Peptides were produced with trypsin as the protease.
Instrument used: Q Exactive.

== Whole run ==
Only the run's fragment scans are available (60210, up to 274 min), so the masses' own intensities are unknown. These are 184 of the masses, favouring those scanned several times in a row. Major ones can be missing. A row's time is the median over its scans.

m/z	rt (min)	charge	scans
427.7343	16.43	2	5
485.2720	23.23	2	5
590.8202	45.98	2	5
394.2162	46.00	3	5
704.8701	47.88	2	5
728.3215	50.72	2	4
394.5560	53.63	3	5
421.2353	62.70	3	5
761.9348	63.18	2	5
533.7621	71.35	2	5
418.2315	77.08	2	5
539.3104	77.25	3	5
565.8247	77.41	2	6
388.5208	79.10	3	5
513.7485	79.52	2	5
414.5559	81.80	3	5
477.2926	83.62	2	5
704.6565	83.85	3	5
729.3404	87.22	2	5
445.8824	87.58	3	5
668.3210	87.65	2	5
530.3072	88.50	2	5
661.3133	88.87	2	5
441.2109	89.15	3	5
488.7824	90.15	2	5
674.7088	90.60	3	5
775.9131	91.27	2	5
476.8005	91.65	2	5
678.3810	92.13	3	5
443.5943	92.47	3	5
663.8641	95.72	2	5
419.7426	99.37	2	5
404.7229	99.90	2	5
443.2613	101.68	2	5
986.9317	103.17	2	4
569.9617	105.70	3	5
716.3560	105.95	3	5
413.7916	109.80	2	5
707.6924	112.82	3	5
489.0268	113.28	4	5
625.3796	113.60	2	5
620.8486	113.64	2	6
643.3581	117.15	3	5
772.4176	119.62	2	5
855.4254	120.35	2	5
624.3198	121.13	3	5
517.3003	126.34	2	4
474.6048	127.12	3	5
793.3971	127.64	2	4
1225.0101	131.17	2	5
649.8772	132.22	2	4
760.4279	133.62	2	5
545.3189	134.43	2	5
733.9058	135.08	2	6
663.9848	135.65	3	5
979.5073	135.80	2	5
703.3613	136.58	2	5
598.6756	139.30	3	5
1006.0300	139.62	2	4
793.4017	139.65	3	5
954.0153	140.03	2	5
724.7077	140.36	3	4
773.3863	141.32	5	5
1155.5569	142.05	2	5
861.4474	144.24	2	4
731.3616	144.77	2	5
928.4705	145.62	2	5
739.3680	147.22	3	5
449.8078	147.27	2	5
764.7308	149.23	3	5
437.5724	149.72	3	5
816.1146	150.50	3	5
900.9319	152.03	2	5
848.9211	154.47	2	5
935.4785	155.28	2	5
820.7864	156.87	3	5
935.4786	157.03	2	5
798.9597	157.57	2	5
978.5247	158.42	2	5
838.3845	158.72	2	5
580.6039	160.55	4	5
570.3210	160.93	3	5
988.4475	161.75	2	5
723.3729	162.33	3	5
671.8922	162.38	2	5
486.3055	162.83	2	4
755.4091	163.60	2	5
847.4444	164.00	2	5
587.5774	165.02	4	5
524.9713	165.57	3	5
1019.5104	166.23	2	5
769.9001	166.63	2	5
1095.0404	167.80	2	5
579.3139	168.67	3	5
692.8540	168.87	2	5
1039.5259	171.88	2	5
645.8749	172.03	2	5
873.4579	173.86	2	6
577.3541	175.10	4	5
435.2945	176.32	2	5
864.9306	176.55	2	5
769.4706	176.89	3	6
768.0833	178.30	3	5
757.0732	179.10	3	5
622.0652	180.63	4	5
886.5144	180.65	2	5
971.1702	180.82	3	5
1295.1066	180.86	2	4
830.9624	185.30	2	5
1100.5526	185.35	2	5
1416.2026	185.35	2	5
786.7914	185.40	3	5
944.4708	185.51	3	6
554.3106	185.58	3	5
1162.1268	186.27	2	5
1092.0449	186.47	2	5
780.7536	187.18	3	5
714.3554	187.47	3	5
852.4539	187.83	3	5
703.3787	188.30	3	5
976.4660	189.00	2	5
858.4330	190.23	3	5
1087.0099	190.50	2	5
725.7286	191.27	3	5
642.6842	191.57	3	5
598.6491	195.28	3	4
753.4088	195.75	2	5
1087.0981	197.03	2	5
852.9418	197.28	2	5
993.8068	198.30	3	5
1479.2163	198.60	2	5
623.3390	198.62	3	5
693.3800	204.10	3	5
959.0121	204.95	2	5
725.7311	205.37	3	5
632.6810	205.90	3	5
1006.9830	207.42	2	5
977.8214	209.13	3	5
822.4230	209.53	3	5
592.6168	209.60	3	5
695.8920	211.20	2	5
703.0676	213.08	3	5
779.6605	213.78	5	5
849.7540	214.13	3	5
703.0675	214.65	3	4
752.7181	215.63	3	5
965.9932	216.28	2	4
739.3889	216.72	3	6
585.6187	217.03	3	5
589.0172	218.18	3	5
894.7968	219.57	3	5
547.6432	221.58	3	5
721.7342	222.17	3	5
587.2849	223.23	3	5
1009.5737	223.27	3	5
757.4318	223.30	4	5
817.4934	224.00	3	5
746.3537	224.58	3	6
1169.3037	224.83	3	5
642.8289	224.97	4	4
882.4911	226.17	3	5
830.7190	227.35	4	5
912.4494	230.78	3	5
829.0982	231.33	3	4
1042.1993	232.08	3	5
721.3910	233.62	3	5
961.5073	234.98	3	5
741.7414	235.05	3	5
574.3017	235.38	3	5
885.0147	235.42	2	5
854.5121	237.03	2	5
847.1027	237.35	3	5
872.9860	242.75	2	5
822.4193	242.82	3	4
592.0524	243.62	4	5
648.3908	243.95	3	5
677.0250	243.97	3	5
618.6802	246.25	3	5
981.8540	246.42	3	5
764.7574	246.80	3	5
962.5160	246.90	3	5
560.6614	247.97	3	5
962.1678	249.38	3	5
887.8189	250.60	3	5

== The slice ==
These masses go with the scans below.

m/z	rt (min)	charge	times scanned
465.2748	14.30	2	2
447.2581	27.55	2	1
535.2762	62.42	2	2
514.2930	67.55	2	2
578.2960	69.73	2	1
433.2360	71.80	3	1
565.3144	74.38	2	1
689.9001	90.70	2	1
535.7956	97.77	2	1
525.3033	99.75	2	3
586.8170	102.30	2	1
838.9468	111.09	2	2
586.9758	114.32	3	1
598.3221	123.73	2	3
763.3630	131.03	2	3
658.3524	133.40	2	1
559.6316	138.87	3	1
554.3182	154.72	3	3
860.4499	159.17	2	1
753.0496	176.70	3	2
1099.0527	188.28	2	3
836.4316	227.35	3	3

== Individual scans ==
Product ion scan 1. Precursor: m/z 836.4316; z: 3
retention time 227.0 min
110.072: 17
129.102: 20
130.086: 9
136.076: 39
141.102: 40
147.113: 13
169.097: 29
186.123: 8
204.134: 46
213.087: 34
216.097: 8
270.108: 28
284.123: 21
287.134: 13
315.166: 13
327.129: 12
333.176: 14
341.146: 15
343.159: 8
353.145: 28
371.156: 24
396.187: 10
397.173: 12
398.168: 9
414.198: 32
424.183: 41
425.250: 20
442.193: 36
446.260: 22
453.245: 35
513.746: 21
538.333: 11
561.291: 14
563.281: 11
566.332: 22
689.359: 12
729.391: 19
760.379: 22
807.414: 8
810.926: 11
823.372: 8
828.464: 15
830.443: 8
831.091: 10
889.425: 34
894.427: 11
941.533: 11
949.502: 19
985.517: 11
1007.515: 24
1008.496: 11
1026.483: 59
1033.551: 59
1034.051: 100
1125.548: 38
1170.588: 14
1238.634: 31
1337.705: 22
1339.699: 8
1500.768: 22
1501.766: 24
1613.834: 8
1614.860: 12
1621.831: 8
Annotated peaks: no assignments
Candidate: unidentified

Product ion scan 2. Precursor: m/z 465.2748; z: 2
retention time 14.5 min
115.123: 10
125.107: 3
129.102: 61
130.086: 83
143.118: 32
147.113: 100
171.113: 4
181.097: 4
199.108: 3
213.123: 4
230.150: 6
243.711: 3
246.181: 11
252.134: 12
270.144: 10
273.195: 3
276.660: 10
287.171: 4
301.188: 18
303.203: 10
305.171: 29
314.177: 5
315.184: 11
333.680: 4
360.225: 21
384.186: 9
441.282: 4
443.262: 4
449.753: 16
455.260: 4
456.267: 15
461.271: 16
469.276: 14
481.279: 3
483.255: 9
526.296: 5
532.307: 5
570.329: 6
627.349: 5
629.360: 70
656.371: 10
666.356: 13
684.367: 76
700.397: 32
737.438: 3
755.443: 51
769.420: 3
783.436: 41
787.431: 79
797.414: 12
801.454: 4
Annotated peaks:
y1-18: 129.10
y1-17: 130.09
y1: 147.11
b2-17: 213.12
b2: 230.15
internal-TAP-18: 252.13
internal-TAP: 270.14
a3: 273.20
b3: 301.19
y6^2: 315.18
a5: 441.28
y4-18: 443.26
p-18^2: 456.27
y4: 461.27
b5: 469.28
internal-PADKA: 483.26
y5: 532.31
y6: 629.36
y7: 700.40
a8: 755.44
b8: 783.44
Candidate: KTAPADKAK (99%)

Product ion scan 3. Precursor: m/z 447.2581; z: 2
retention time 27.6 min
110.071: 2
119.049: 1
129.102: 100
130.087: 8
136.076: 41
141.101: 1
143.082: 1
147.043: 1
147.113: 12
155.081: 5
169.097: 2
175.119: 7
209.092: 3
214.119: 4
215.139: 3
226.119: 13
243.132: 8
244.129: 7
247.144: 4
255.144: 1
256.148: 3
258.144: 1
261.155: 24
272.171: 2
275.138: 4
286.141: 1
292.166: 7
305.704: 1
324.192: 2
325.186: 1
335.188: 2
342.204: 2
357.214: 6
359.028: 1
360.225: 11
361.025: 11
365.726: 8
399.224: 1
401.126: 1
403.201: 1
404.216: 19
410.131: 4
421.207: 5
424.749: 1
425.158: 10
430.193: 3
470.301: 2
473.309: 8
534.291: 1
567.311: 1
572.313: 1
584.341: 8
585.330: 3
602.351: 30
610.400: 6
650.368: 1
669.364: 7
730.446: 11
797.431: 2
Annotated peaks:
y1-18: 129.10
y1-17: 130.09
immonium Y: 136.08
y1: 147.11
internal-VN: 214.12
internal-EL-28: 215.14
internal-EL: 243.13
y2-17: 244.13
internal-KE: 258.14
y2: 261.16
b2-17: 275.14
b2: 292.17
internal-ELV-18: 324.19
internal-ELV: 342.20
y6-17^2: 357.21
y3: 360.23
y6^2: 365.73
b3-18: 403.20
b3: 421.21
internal-KELV: 470.30
y4: 473.31
b4: 534.29
y5-18: 584.34
y5-17: 585.33
y5: 602.35
y6: 730.45
Candidate: YKELVNK (99%)

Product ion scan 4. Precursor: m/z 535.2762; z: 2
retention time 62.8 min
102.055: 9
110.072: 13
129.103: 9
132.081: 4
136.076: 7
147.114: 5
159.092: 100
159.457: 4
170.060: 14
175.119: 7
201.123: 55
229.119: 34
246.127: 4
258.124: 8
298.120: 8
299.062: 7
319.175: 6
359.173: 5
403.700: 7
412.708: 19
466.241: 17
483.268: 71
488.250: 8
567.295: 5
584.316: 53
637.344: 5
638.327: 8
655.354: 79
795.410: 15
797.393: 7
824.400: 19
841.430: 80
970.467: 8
Annotated peaks:
immonium E: 102.06
immonium W: 159.09
a2: 201.12
b2: 229.12
internal-WA: 258.12
y6-18^2: 319.18
internal-WAT: 359.17
y7-17^2: 412.71
y4-17: 466.24
y4: 483.27
y5-17: 567.30
y5: 584.32
y6-18: 637.34
y6-17: 638.33
y6: 655.35
y7-17: 824.40
y7: 841.43
y8: 970.47
Candidate: VEWATPRPN (99%)

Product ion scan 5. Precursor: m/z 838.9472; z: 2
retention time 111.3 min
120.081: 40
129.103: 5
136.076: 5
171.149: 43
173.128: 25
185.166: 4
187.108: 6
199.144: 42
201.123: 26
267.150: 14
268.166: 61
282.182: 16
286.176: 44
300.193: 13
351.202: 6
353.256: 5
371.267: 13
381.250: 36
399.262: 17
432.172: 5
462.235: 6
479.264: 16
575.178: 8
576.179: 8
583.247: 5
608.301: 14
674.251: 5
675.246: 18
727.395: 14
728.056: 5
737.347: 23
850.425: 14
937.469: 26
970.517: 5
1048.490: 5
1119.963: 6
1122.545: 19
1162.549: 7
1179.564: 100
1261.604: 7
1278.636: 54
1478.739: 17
Annotated peaks:
immonium F: 120.08
y1-18: 129.10
a2: 171.15
internal-SI-28: 173.13
internal-VS: 187.11
b2: 199.14
internal-SI: 201.12
b3-18: 268.17
internal-VSI-18: 282.18
b3: 286.18
internal-VSI: 300.19
y3: 351.20
a4: 371.27
b4-18: 381.25
b4: 399.26
y4-17: 462.24
y4: 479.26
y5: 608.30
y6: 737.35
y7: 850.43
y8: 937.47
y9-17: 1048.49
y10: 1122.55
y11-17: 1162.55
y11: 1179.56
y12-17: 1261.60
y12: 1278.64
y14: 1478.74
Candidate: VVSIVGGQSIEEQGFK (99%)

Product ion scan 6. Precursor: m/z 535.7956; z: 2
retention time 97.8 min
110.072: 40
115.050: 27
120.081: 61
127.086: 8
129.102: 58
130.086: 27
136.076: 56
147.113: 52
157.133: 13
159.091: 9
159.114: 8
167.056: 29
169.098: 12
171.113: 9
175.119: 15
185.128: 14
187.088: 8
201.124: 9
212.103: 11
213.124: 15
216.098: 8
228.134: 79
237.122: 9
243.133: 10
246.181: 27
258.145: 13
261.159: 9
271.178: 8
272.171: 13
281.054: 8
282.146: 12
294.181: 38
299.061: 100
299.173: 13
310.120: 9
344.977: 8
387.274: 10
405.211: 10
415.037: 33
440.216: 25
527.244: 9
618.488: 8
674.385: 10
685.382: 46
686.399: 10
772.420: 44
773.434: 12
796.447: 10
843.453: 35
Annotated peaks:
b1: 115.05
y1-18: 129.10
y1-17: 130.09
y1: 147.11
b2: 228.13
y2: 246.18
a3: 271.18
b3: 299.17
internal-PNLD: 440.22
y6: 685.38
y7: 772.42
y8: 843.45
Candidate: [+43.0058]-ALASPNLDVK (85%) / anything else (15%)

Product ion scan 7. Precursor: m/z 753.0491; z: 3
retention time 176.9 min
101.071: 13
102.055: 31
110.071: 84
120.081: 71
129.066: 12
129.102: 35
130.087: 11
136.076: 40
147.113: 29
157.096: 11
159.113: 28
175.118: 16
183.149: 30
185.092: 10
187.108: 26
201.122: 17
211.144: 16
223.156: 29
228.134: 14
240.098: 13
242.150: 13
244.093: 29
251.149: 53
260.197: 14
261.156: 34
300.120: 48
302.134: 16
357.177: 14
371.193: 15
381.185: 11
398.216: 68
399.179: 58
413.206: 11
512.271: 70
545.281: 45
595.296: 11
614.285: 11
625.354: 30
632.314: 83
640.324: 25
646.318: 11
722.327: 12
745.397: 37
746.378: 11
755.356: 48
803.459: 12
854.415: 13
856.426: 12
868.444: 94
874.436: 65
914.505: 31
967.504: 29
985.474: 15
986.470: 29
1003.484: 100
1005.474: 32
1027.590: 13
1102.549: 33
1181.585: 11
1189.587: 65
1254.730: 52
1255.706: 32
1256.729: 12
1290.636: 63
Annotated peaks:
immonium Q: 101.07
immonium E: 102.06
immonium H: 110.07
immonium F: 120.08
y1-18: 129.10
y1-17: 130.09
y1: 147.11
internal-PS-28: 157.10
internal-SV-28: 159.11
a2: 183.15
internal-PS: 185.09
internal-SV: 187.11
internal-VT: 201.12
b2: 211.14
internal-LQ: 242.15
internal-QD: 244.09
y2: 261.16
internal-PSD: 300.12
internal-SDV: 302.13
internal-LQD: 357.18
y3-17: 381.19
y3: 398.22
internal-FHN: 399.18
b4: 413.21
b5: 512.27
y4: 545.28
y10^2: 595.30
b6: 625.35
y5: 632.31
internal-PSDVLQ: 640.32
y6: 745.40
y7-18: 856.43
b8: 868.44
y7: 874.44
b9: 967.50
y8-18: 985.47
y8: 1003.48
y9: 1102.55
y10: 1189.59
y11: 1290.64
Candidate: IPSDVLQDVTSVEELSFHNK (99%)

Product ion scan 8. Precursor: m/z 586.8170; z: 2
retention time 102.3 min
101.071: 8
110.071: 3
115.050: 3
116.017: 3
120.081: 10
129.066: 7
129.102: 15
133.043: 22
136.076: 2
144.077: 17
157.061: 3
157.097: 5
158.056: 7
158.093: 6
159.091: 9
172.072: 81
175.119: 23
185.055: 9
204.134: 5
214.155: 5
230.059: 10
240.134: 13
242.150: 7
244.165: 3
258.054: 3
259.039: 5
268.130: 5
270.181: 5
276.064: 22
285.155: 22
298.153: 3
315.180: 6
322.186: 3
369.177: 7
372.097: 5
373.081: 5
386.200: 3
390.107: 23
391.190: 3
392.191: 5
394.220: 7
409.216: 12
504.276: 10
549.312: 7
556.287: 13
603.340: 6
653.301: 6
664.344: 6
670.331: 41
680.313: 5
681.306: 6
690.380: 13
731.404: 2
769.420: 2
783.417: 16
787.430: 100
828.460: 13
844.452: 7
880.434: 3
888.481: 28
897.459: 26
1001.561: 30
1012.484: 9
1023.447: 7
Annotated peaks:
immonium Q: 101.07
a1: 144.08
y1-17: 158.09
b1: 172.07
y1: 175.12
b2-17: 268.13
b2: 285.16
b3-17: 369.18
b3: 386.20
y3: 391.19
y7^2: 394.22
y4: 504.28
y5: 603.34
y6: 690.38
y7-18: 769.42
y7: 787.43
y8: 888.48
y9: 1001.56
Candidate: [+43.0058]-QITPSVLSER (85%) / anything else (15%)

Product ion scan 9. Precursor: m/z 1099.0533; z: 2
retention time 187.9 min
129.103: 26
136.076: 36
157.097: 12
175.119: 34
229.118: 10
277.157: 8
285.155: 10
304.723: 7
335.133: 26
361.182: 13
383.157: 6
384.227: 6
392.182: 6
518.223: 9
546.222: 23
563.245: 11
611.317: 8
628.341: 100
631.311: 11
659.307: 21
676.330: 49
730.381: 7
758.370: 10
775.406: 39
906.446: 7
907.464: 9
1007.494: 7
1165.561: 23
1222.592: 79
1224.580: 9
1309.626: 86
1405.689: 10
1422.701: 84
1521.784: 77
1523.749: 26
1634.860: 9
Annotated peaks:
immonium Y: 136.08
y1: 175.12
b2: 229.12
internal-LY: 277.16
internal-GNI: 285.16
internal-YGN: 335.13
y3: 361.18
internal-GNIV: 384.23
b3: 392.18
b5-17: 546.22
b5: 563.25
y6-17: 611.32
y6: 628.34
b6-17: 659.31
b6: 676.33
b7-17: 758.37
b7: 775.41
y8: 906.45
y9: 1007.49
y11: 1165.56
y12: 1222.59
y13: 1309.63
b14-17: 1405.69
b14: 1422.70
y15: 1521.78
y16: 1634.86
Candidate: DLYGNIVLSGGTTMFPGIADR (99%)

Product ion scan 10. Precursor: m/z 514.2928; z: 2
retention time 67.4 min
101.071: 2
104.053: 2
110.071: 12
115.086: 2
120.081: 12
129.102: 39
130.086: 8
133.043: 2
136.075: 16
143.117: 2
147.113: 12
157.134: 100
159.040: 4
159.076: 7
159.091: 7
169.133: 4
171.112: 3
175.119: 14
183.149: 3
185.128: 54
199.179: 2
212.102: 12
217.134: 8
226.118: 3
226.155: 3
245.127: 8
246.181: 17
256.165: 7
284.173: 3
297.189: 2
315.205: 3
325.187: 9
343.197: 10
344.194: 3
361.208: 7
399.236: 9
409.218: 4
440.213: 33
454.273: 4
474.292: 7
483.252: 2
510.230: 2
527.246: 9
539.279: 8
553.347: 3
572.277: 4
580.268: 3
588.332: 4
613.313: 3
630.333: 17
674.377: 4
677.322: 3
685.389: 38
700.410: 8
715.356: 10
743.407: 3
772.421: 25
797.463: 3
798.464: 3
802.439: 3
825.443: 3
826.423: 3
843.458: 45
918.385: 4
Against scan 6, the neutral mass is about 43.01 Da lighter. Shared peaks include that scan's y1, y2, y6, y7 and y8. Moved by the same mass: that scan's b2 to 185.13, b3 to 256.17.
Annotated peaks:
y1-18: 129.10
y1-17: 130.09
y1: 147.11
a2: 157.13
internal-AS: 159.08
b2: 185.13
internal-PN: 212.10
y2: 246.18
b3: 256.17
a4: 315.21
b4-18: 325.19
b4: 343.20
y3: 361.21
internal-PNLD: 440.21
y4: 474.29
internal-PNLDV: 539.28
y5: 588.33
y6: 685.39
y7: 772.42
y8-18: 825.44
y8-17: 826.42
y8: 843.46
Candidate: ALASPNLDVK (99%)

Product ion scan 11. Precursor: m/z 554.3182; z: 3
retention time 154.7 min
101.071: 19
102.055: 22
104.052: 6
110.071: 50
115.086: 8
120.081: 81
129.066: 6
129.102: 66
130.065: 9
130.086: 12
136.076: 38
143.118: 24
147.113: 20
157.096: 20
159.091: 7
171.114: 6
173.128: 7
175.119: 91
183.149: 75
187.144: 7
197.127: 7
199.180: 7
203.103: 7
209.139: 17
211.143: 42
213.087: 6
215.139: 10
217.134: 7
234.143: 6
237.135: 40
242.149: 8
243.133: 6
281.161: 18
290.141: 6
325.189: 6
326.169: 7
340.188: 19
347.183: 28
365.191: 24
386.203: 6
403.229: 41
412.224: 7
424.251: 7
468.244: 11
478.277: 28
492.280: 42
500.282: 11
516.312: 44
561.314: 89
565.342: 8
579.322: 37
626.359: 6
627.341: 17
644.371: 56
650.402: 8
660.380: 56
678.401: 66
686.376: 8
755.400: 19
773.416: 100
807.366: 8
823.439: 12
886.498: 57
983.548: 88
Annotated peaks:
immonium Q: 101.07
immonium E: 102.06
immonium H: 110.07
y1: 175.12
internal-PL-28: 183.15
internal-LT-28: 187.14
internal-VP: 197.13
a2: 209.14
internal-PL: 211.14
internal-LT: 215.14
b2: 237.14
internal-QL: 242.15
internal-LE: 243.13
b5-18^2: 281.16
y2: 290.14
internal-PLE: 340.19
b3-18: 347.18
b3: 365.19
y3-17: 386.20
y3: 403.23
internal-PLEQ: 468.24
b4: 478.28
y8^2: 492.28
b9-18^2: 500.28
y4: 516.31
b5-18: 561.31
b5: 579.32
y5-18: 626.36
y5-17: 627.34
y5: 644.37
a6: 650.40
b6-18: 660.38
b6: 678.40
y6-18: 755.40
y6: 773.42
y7: 886.50
y8: 983.55
Candidate: HVQLTVPLEQLIDR (99%)

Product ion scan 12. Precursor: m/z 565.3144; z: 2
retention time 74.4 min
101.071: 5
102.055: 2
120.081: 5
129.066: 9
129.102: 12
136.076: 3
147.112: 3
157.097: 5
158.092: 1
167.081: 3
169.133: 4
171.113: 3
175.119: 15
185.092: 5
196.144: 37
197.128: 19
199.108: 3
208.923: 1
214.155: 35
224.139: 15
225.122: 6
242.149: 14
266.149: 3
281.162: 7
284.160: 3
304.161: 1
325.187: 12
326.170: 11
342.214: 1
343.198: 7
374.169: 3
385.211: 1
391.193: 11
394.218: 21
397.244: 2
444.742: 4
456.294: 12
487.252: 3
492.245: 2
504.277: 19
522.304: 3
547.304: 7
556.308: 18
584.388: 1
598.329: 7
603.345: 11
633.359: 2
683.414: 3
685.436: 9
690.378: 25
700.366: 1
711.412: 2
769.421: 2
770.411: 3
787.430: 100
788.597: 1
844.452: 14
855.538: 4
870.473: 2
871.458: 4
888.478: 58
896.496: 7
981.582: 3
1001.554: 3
Compared with scan 8, this peptide measures about 43.01 Da lighter. The peaks in common include scan 8's y3, y4, y5, y6, y7, y7^2, y8 and y9. Moved by the same mass: scan 8's b2 to 242.15, b3 to 343.20.
Annotated peaks:
a1: 101.07
immonium E: 102.06
internal-PS-28: 157.10
y1-17: 158.09
internal-PS-18: 167.08
internal-TP-28: 171.11
y1: 175.12
internal-PS: 185.09
internal-TP: 199.11
a2: 214.16
b2-18: 224.14
b2-17: 225.12
b2: 242.15
internal-PSV-18: 266.15
internal-PSV: 284.16
y2: 304.16
b3-18: 325.19
b3-17: 326.17
b3: 343.20
y3-17: 374.17
y7-18^2: 385.21
y3: 391.19
y7^2: 394.22
internal-PSVL: 397.24
y8^2: 444.74
y4-17: 487.25
y4: 504.28
p-18^2: 556.31
y5: 603.35
y6: 690.38
y7-18: 769.42
y7-17: 770.41
y7: 787.43
y8-18: 870.47
y8-17: 871.46
y8: 888.48
y9: 1001.55
Candidate: QITPSVLSER (99%)
Apparently also in the isolation window: VLRDNIQGITKPAIR/3 at m/z 565.34, with y4 456.29, y5 584.39, b5 598.33, y6 685.44, b6 711.41, y8 855.54, b8 896.50

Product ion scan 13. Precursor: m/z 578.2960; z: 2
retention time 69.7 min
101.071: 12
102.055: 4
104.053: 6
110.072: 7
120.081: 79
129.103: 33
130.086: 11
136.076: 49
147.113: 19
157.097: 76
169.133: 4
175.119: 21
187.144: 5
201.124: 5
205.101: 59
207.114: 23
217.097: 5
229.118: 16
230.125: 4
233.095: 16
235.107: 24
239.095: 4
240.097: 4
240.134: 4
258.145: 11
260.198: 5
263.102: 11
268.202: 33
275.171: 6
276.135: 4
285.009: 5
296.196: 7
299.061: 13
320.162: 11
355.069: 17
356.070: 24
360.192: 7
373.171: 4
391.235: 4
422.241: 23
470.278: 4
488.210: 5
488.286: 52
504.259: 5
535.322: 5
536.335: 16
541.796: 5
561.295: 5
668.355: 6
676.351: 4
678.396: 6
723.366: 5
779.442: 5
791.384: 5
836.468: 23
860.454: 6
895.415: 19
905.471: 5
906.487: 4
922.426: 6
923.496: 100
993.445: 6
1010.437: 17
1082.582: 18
Annotated peaks:
immonium Q: 101.07
immonium M: 104.05
immonium Y: 136.08
y1: 175.12
a2: 205.10
b2: 233.10
internal-GTV-18: 240.13
internal-GTV: 258.15
y5: 678.40
y6: 779.44
y7: 836.47
y8-18: 905.47
y8: 923.50
Candidate: TMSGTVQYLR (85%) / anything else (15%)

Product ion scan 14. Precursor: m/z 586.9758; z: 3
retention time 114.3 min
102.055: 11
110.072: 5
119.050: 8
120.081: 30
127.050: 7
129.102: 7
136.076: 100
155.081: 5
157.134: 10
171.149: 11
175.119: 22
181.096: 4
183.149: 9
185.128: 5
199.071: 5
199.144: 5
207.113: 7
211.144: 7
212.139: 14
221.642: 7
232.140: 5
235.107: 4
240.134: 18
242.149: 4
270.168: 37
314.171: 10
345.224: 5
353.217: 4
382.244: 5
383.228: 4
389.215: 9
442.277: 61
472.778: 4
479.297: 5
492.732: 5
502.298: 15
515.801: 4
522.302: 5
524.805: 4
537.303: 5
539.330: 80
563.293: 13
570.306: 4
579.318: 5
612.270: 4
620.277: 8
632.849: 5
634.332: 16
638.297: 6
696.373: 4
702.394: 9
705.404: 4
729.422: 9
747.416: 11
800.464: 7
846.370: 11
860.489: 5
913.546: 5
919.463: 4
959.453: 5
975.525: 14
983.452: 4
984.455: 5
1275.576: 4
Annotated peaks:
immonium E: 102.06
immonium Y: 136.08
y1: 175.12
a2: 207.11
b2: 235.11
y3: 389.22
y4: 502.30
b5: 620.28
y12^2: 705.40
y6: 729.42
y7: 800.46
b7: 846.37
y8: 913.55
b8: 959.45
Candidate: AYDRNPELANLIVDR (99%)
Apparently also in the isolation window: VVDLLAPYQR/2 at m/z 587.34, with b2 199.14, b3 314.17, y4 563.29, y5 634.33, y6 747.42, y8 975.53

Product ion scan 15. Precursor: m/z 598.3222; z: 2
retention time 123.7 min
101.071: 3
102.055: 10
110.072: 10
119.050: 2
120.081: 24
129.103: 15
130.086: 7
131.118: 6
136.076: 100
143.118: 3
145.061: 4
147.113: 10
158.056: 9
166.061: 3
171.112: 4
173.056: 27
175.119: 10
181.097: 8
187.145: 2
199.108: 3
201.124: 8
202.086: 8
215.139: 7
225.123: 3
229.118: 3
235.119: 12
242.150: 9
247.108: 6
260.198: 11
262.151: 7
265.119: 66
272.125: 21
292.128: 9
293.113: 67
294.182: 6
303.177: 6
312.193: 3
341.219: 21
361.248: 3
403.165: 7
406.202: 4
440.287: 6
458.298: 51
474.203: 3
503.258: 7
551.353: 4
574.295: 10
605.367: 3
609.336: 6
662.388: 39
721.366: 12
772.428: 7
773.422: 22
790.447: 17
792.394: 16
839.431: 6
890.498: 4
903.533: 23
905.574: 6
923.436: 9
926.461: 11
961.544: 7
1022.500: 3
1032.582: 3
Annotated peaks:
immonium Q: 101.07
immonium E: 102.06
immonium F: 120.08
y1-18: 129.10
y1-17: 130.09
immonium Y: 136.08
y1: 147.11
internal-PT-28: 171.11
internal-PT-18: 181.10
internal-TL-28: 187.15
internal-PT: 199.11
internal-TL: 215.14
internal-IQ: 242.15
y2: 260.20
a2: 265.12
b2: 293.11
y5-18^2: 294.18
internal-PTL: 312.19
y3: 361.25
b3: 406.20
y4-18: 440.29
y4: 458.30
y5: 605.37
y6: 662.39
y7-17: 773.42
y7: 790.45
y8: 903.53
y9: 1032.58
Candidate: YEIQGFPTLK (99%)

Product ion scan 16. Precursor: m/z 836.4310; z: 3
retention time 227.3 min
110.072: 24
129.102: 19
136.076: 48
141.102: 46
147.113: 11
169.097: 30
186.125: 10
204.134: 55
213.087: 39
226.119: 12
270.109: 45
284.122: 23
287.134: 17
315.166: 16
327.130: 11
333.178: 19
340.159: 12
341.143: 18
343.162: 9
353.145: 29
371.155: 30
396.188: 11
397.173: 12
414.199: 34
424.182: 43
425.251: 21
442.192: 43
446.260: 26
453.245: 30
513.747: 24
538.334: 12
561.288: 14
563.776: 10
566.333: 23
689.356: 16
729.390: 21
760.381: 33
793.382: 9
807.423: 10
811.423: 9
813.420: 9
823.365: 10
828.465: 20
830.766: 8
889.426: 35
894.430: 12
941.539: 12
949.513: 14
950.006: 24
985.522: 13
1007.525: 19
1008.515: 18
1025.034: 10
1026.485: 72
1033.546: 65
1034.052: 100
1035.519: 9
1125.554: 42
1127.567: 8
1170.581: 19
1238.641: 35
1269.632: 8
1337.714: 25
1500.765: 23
Annotated peaks: no assignments
Candidate: no peptide assigned

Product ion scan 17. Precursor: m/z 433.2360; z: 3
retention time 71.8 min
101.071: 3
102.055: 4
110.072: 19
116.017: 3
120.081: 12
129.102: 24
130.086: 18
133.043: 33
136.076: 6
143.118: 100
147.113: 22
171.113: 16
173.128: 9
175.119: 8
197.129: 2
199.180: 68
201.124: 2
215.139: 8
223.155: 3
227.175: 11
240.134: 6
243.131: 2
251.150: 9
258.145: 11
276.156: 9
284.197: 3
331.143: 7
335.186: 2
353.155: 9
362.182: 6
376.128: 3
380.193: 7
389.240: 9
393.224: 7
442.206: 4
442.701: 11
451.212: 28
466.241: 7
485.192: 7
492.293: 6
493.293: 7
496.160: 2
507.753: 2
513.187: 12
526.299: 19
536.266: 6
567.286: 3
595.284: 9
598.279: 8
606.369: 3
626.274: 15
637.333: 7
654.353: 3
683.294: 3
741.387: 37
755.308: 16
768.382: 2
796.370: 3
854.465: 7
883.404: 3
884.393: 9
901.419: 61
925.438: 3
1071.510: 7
Annotated peaks:
immonium Q: 101.07
immonium E: 102.06
immonium H: 110.07
y1-18: 129.10
y1-17: 130.09
immonium C(cam): 133.04
internal-LG-28: 143.12
y1: 147.11
internal-LG: 171.11
a2: 199.18
internal-LE-28: 215.14
internal-HL-28: 223.16
b2: 227.18
internal-LE: 243.13
internal-HL: 251.15
y2-18: 258.15
y2: 276.16
b3: 284.20
internal-GIC[+57.0215]: 331.14
internal-SQH: 353.16
internal-HLE-18: 362.18
internal-C[+57.0215]SQ: 376.13
internal-HLE: 380.19
y3: 389.24
y7-18^2: 442.21
y7-17^2: 442.70
y7^2: 451.21
internal-SQHL: 466.24
y8^2: 507.75
internal-C[+57.0215]SQH: 513.19
y4: 526.30
y9^2: 536.27
b10-18^2: 567.29
y5-17: 637.33
y5: 654.35
y6: 741.39
y7-18: 883.40
y7-17: 884.39
y7: 901.42
Candidate: LLGIC[+57.0215]SQHLEK (99%)

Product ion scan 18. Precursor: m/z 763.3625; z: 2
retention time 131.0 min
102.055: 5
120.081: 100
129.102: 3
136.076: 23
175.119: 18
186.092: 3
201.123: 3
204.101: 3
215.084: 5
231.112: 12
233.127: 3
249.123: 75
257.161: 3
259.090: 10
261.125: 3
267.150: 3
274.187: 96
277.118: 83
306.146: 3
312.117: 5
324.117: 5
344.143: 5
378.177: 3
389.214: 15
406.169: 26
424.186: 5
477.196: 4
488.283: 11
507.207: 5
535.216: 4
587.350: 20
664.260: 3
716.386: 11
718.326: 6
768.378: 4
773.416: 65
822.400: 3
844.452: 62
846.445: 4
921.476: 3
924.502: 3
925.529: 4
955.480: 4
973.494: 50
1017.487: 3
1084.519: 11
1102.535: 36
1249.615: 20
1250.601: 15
Annotated peaks: no assignments
Candidate: unassigned

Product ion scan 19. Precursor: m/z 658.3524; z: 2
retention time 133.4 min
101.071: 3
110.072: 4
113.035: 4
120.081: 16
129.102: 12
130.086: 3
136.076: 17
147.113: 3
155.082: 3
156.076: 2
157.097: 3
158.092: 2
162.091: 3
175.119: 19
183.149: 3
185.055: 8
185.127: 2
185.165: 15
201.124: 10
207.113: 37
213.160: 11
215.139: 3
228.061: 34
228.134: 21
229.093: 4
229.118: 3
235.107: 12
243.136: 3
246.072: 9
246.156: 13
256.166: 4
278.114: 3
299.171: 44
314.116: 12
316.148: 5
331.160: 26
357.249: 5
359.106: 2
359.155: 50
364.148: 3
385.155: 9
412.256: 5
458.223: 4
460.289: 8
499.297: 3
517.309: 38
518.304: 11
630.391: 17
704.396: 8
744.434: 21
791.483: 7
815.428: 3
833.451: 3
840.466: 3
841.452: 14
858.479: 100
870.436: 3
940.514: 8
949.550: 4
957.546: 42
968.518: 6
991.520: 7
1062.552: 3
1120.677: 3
Annotated peaks:
y1-17: 158.09
y1: 175.12
internal-IA: 185.13
internal-LV-28: 185.17
internal-DL-28: 201.12
internal-LV: 213.16
internal-TI: 215.14
b2-18: 228.06
internal-NL: 228.13
internal-NN: 229.09
internal-DL: 229.12
b2: 246.07
y2: 246.16
a3: 331.16
b3: 359.16
b4: 458.22
y4: 460.29
y5-18: 499.30
y5: 517.31
y6: 630.39
y7: 744.43
y8-18: 840.47
y8-17: 841.45
y8: 858.48
y9-17: 940.51
y9: 957.55
Candidate: [+43.0058]-SDLVNNLGTIAR (90%)

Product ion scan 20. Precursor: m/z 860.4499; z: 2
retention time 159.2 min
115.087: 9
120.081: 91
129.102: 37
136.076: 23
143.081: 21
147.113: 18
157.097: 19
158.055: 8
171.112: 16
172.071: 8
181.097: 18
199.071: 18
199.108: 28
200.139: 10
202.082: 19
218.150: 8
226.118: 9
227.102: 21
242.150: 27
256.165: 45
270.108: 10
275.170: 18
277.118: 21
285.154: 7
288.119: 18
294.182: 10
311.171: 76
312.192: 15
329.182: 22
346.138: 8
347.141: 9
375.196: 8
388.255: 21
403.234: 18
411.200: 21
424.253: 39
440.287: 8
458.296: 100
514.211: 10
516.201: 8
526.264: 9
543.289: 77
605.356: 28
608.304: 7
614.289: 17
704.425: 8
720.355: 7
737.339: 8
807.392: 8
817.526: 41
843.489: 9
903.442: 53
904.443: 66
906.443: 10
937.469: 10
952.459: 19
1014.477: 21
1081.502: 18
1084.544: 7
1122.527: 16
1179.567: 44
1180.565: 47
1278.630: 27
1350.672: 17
Relative to scan 5, this peptide measures about 43.01 Da heavier. Recurring here: scan 5's y5, y6, y8, y11 and y12. Shifted by that mass: scan 5's b2 to 242.15, b3 to 329.18.
Annotated peaks:
a1: 115.09
immonium F: 120.08
y1-18: 129.10
b1: 143.08
y1: 147.11
b2: 242.15
y2: 294.18
b3-18: 311.17
b3: 329.18
b4-18: 424.25
y5: 608.30
y6: 737.34
y8: 937.47
y11: 1179.57
y11 iso1: 1180.57
y12: 1278.63
Candidate: [+43.0058]-VVSIVGGQSIEEQGFK (85%) / anything else (15%)

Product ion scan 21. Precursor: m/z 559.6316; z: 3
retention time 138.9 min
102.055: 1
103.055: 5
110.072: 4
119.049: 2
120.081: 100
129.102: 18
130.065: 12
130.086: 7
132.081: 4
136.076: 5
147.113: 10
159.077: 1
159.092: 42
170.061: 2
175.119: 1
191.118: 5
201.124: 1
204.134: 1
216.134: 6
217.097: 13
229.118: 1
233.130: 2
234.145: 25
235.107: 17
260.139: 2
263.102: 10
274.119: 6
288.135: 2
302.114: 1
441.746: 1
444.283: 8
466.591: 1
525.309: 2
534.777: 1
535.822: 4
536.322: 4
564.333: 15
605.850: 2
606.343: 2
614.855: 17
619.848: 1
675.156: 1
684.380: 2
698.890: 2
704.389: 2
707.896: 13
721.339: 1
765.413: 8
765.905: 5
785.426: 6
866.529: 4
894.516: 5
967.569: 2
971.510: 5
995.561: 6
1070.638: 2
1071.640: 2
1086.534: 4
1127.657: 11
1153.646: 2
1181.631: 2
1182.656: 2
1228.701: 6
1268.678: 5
Annotated peaks:
immonium F: 120.08
y1-18: 129.10
y1-17: 130.09
immonium Y: 136.08
y1: 147.11
internal-TG: 159.08
immonium W: 159.09
internal-IS: 201.12
y2-18: 216.13
y2: 234.15
a2: 235.11
internal-WT-28: 260.14
b2: 263.10
internal-DW-28: 274.12
internal-WT: 288.14
internal-DW: 302.11
y4: 444.28
y9^2: 535.82
y9^2 iso1: 536.32
y10^2: 564.33
y11-18^2: 605.85
y11-17^2: 606.34
y11^2: 614.86
y12-18^2: 698.89
y12^2: 707.90
y13^2: 765.41
y9: 1070.64
y9 iso1: 1071.64
y10: 1127.66
y11: 1228.70
Candidate: FDWTGPLRPYPISK (99%)

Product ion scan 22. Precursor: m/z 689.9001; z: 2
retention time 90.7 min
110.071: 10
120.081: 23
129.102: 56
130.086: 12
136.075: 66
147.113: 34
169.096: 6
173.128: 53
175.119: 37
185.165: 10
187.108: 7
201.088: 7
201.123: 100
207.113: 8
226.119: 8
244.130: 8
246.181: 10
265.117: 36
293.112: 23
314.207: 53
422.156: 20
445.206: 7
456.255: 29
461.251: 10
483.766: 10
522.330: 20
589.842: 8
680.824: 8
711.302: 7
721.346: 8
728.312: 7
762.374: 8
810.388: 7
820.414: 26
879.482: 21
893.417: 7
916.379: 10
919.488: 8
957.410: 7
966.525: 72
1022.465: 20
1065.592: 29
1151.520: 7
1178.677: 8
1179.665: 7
Annotated peaks:
y1-18: 129.10
y1-17: 130.09
immonium Y: 136.08
y1: 147.11
internal-VS-18: 169.10
a2: 173.13
internal-VS: 187.11
b2: 201.12
internal-KD: 244.13
y2: 246.18
b3: 314.21
y9^2: 483.77
y4: 522.33
y11^2: 589.84
y9: 966.53
y10: 1065.59
y11: 1178.68
Candidate: SLLVSGGKDYLVK (99%)

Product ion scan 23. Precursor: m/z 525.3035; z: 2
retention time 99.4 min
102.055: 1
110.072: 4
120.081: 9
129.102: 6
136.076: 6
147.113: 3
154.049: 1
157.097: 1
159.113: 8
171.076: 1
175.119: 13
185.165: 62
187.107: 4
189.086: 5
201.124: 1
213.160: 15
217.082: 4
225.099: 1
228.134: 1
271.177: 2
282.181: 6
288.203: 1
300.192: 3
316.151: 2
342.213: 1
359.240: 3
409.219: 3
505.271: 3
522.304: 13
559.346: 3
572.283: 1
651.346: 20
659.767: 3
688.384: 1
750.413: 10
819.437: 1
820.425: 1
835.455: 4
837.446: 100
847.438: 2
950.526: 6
Annotated peaks:
immonium E: 102.06
immonium Y: 136.08
internal-SV-28: 159.11
y1: 175.12
a2: 185.17
internal-SV: 187.11
internal-IS: 201.12
b2: 213.16
y2-17: 271.18
b3-18: 282.18
y2: 288.20
b3: 300.19
internal-SVE: 316.15
y3-17: 342.21
y3: 359.24
y4-17: 505.27
y4: 522.30
y5: 651.35
y6: 750.41
y7-18: 819.44
y7-17: 820.43
y7: 837.45
y8: 950.53
Candidate: VISVEYALR (99%)

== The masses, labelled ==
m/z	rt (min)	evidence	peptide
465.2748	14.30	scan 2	KTAPADKAK
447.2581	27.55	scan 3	YKELVNK
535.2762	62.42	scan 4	VEWATPRPN
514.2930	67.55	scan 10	ALASPNLDVK
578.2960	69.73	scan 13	TMSGTVQYLR
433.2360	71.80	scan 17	LLGIC[+57.0215]SQHLEK
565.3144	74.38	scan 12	QITPSVLSER
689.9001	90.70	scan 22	SLLVSGGKDYLVK
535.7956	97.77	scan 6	[+43.0058]-ALASPNLDVK
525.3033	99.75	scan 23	VISVEYALR
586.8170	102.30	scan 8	[+43.0058]-QITPSVLSER
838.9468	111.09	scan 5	VVSIVGGQSIEEQGFK
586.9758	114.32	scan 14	AYDRNPELANLIVDR
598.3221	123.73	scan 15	YEIQGFPTLK
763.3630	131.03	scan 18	unlabelled
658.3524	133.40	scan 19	[+43.0058]-SDLVNNLGTIAR
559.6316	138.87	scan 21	FDWTGPLRPYPISK
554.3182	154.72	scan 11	HVQLTVPLEQLIDR
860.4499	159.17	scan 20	[+43.0058]-VVSIVGGQSIEEQGFK
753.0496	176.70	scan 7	IPSDVLQDVTSVEELSFHNK
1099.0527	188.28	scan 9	DLYGNIVLSGGTTMFPGIADR
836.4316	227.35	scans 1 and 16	unlabelled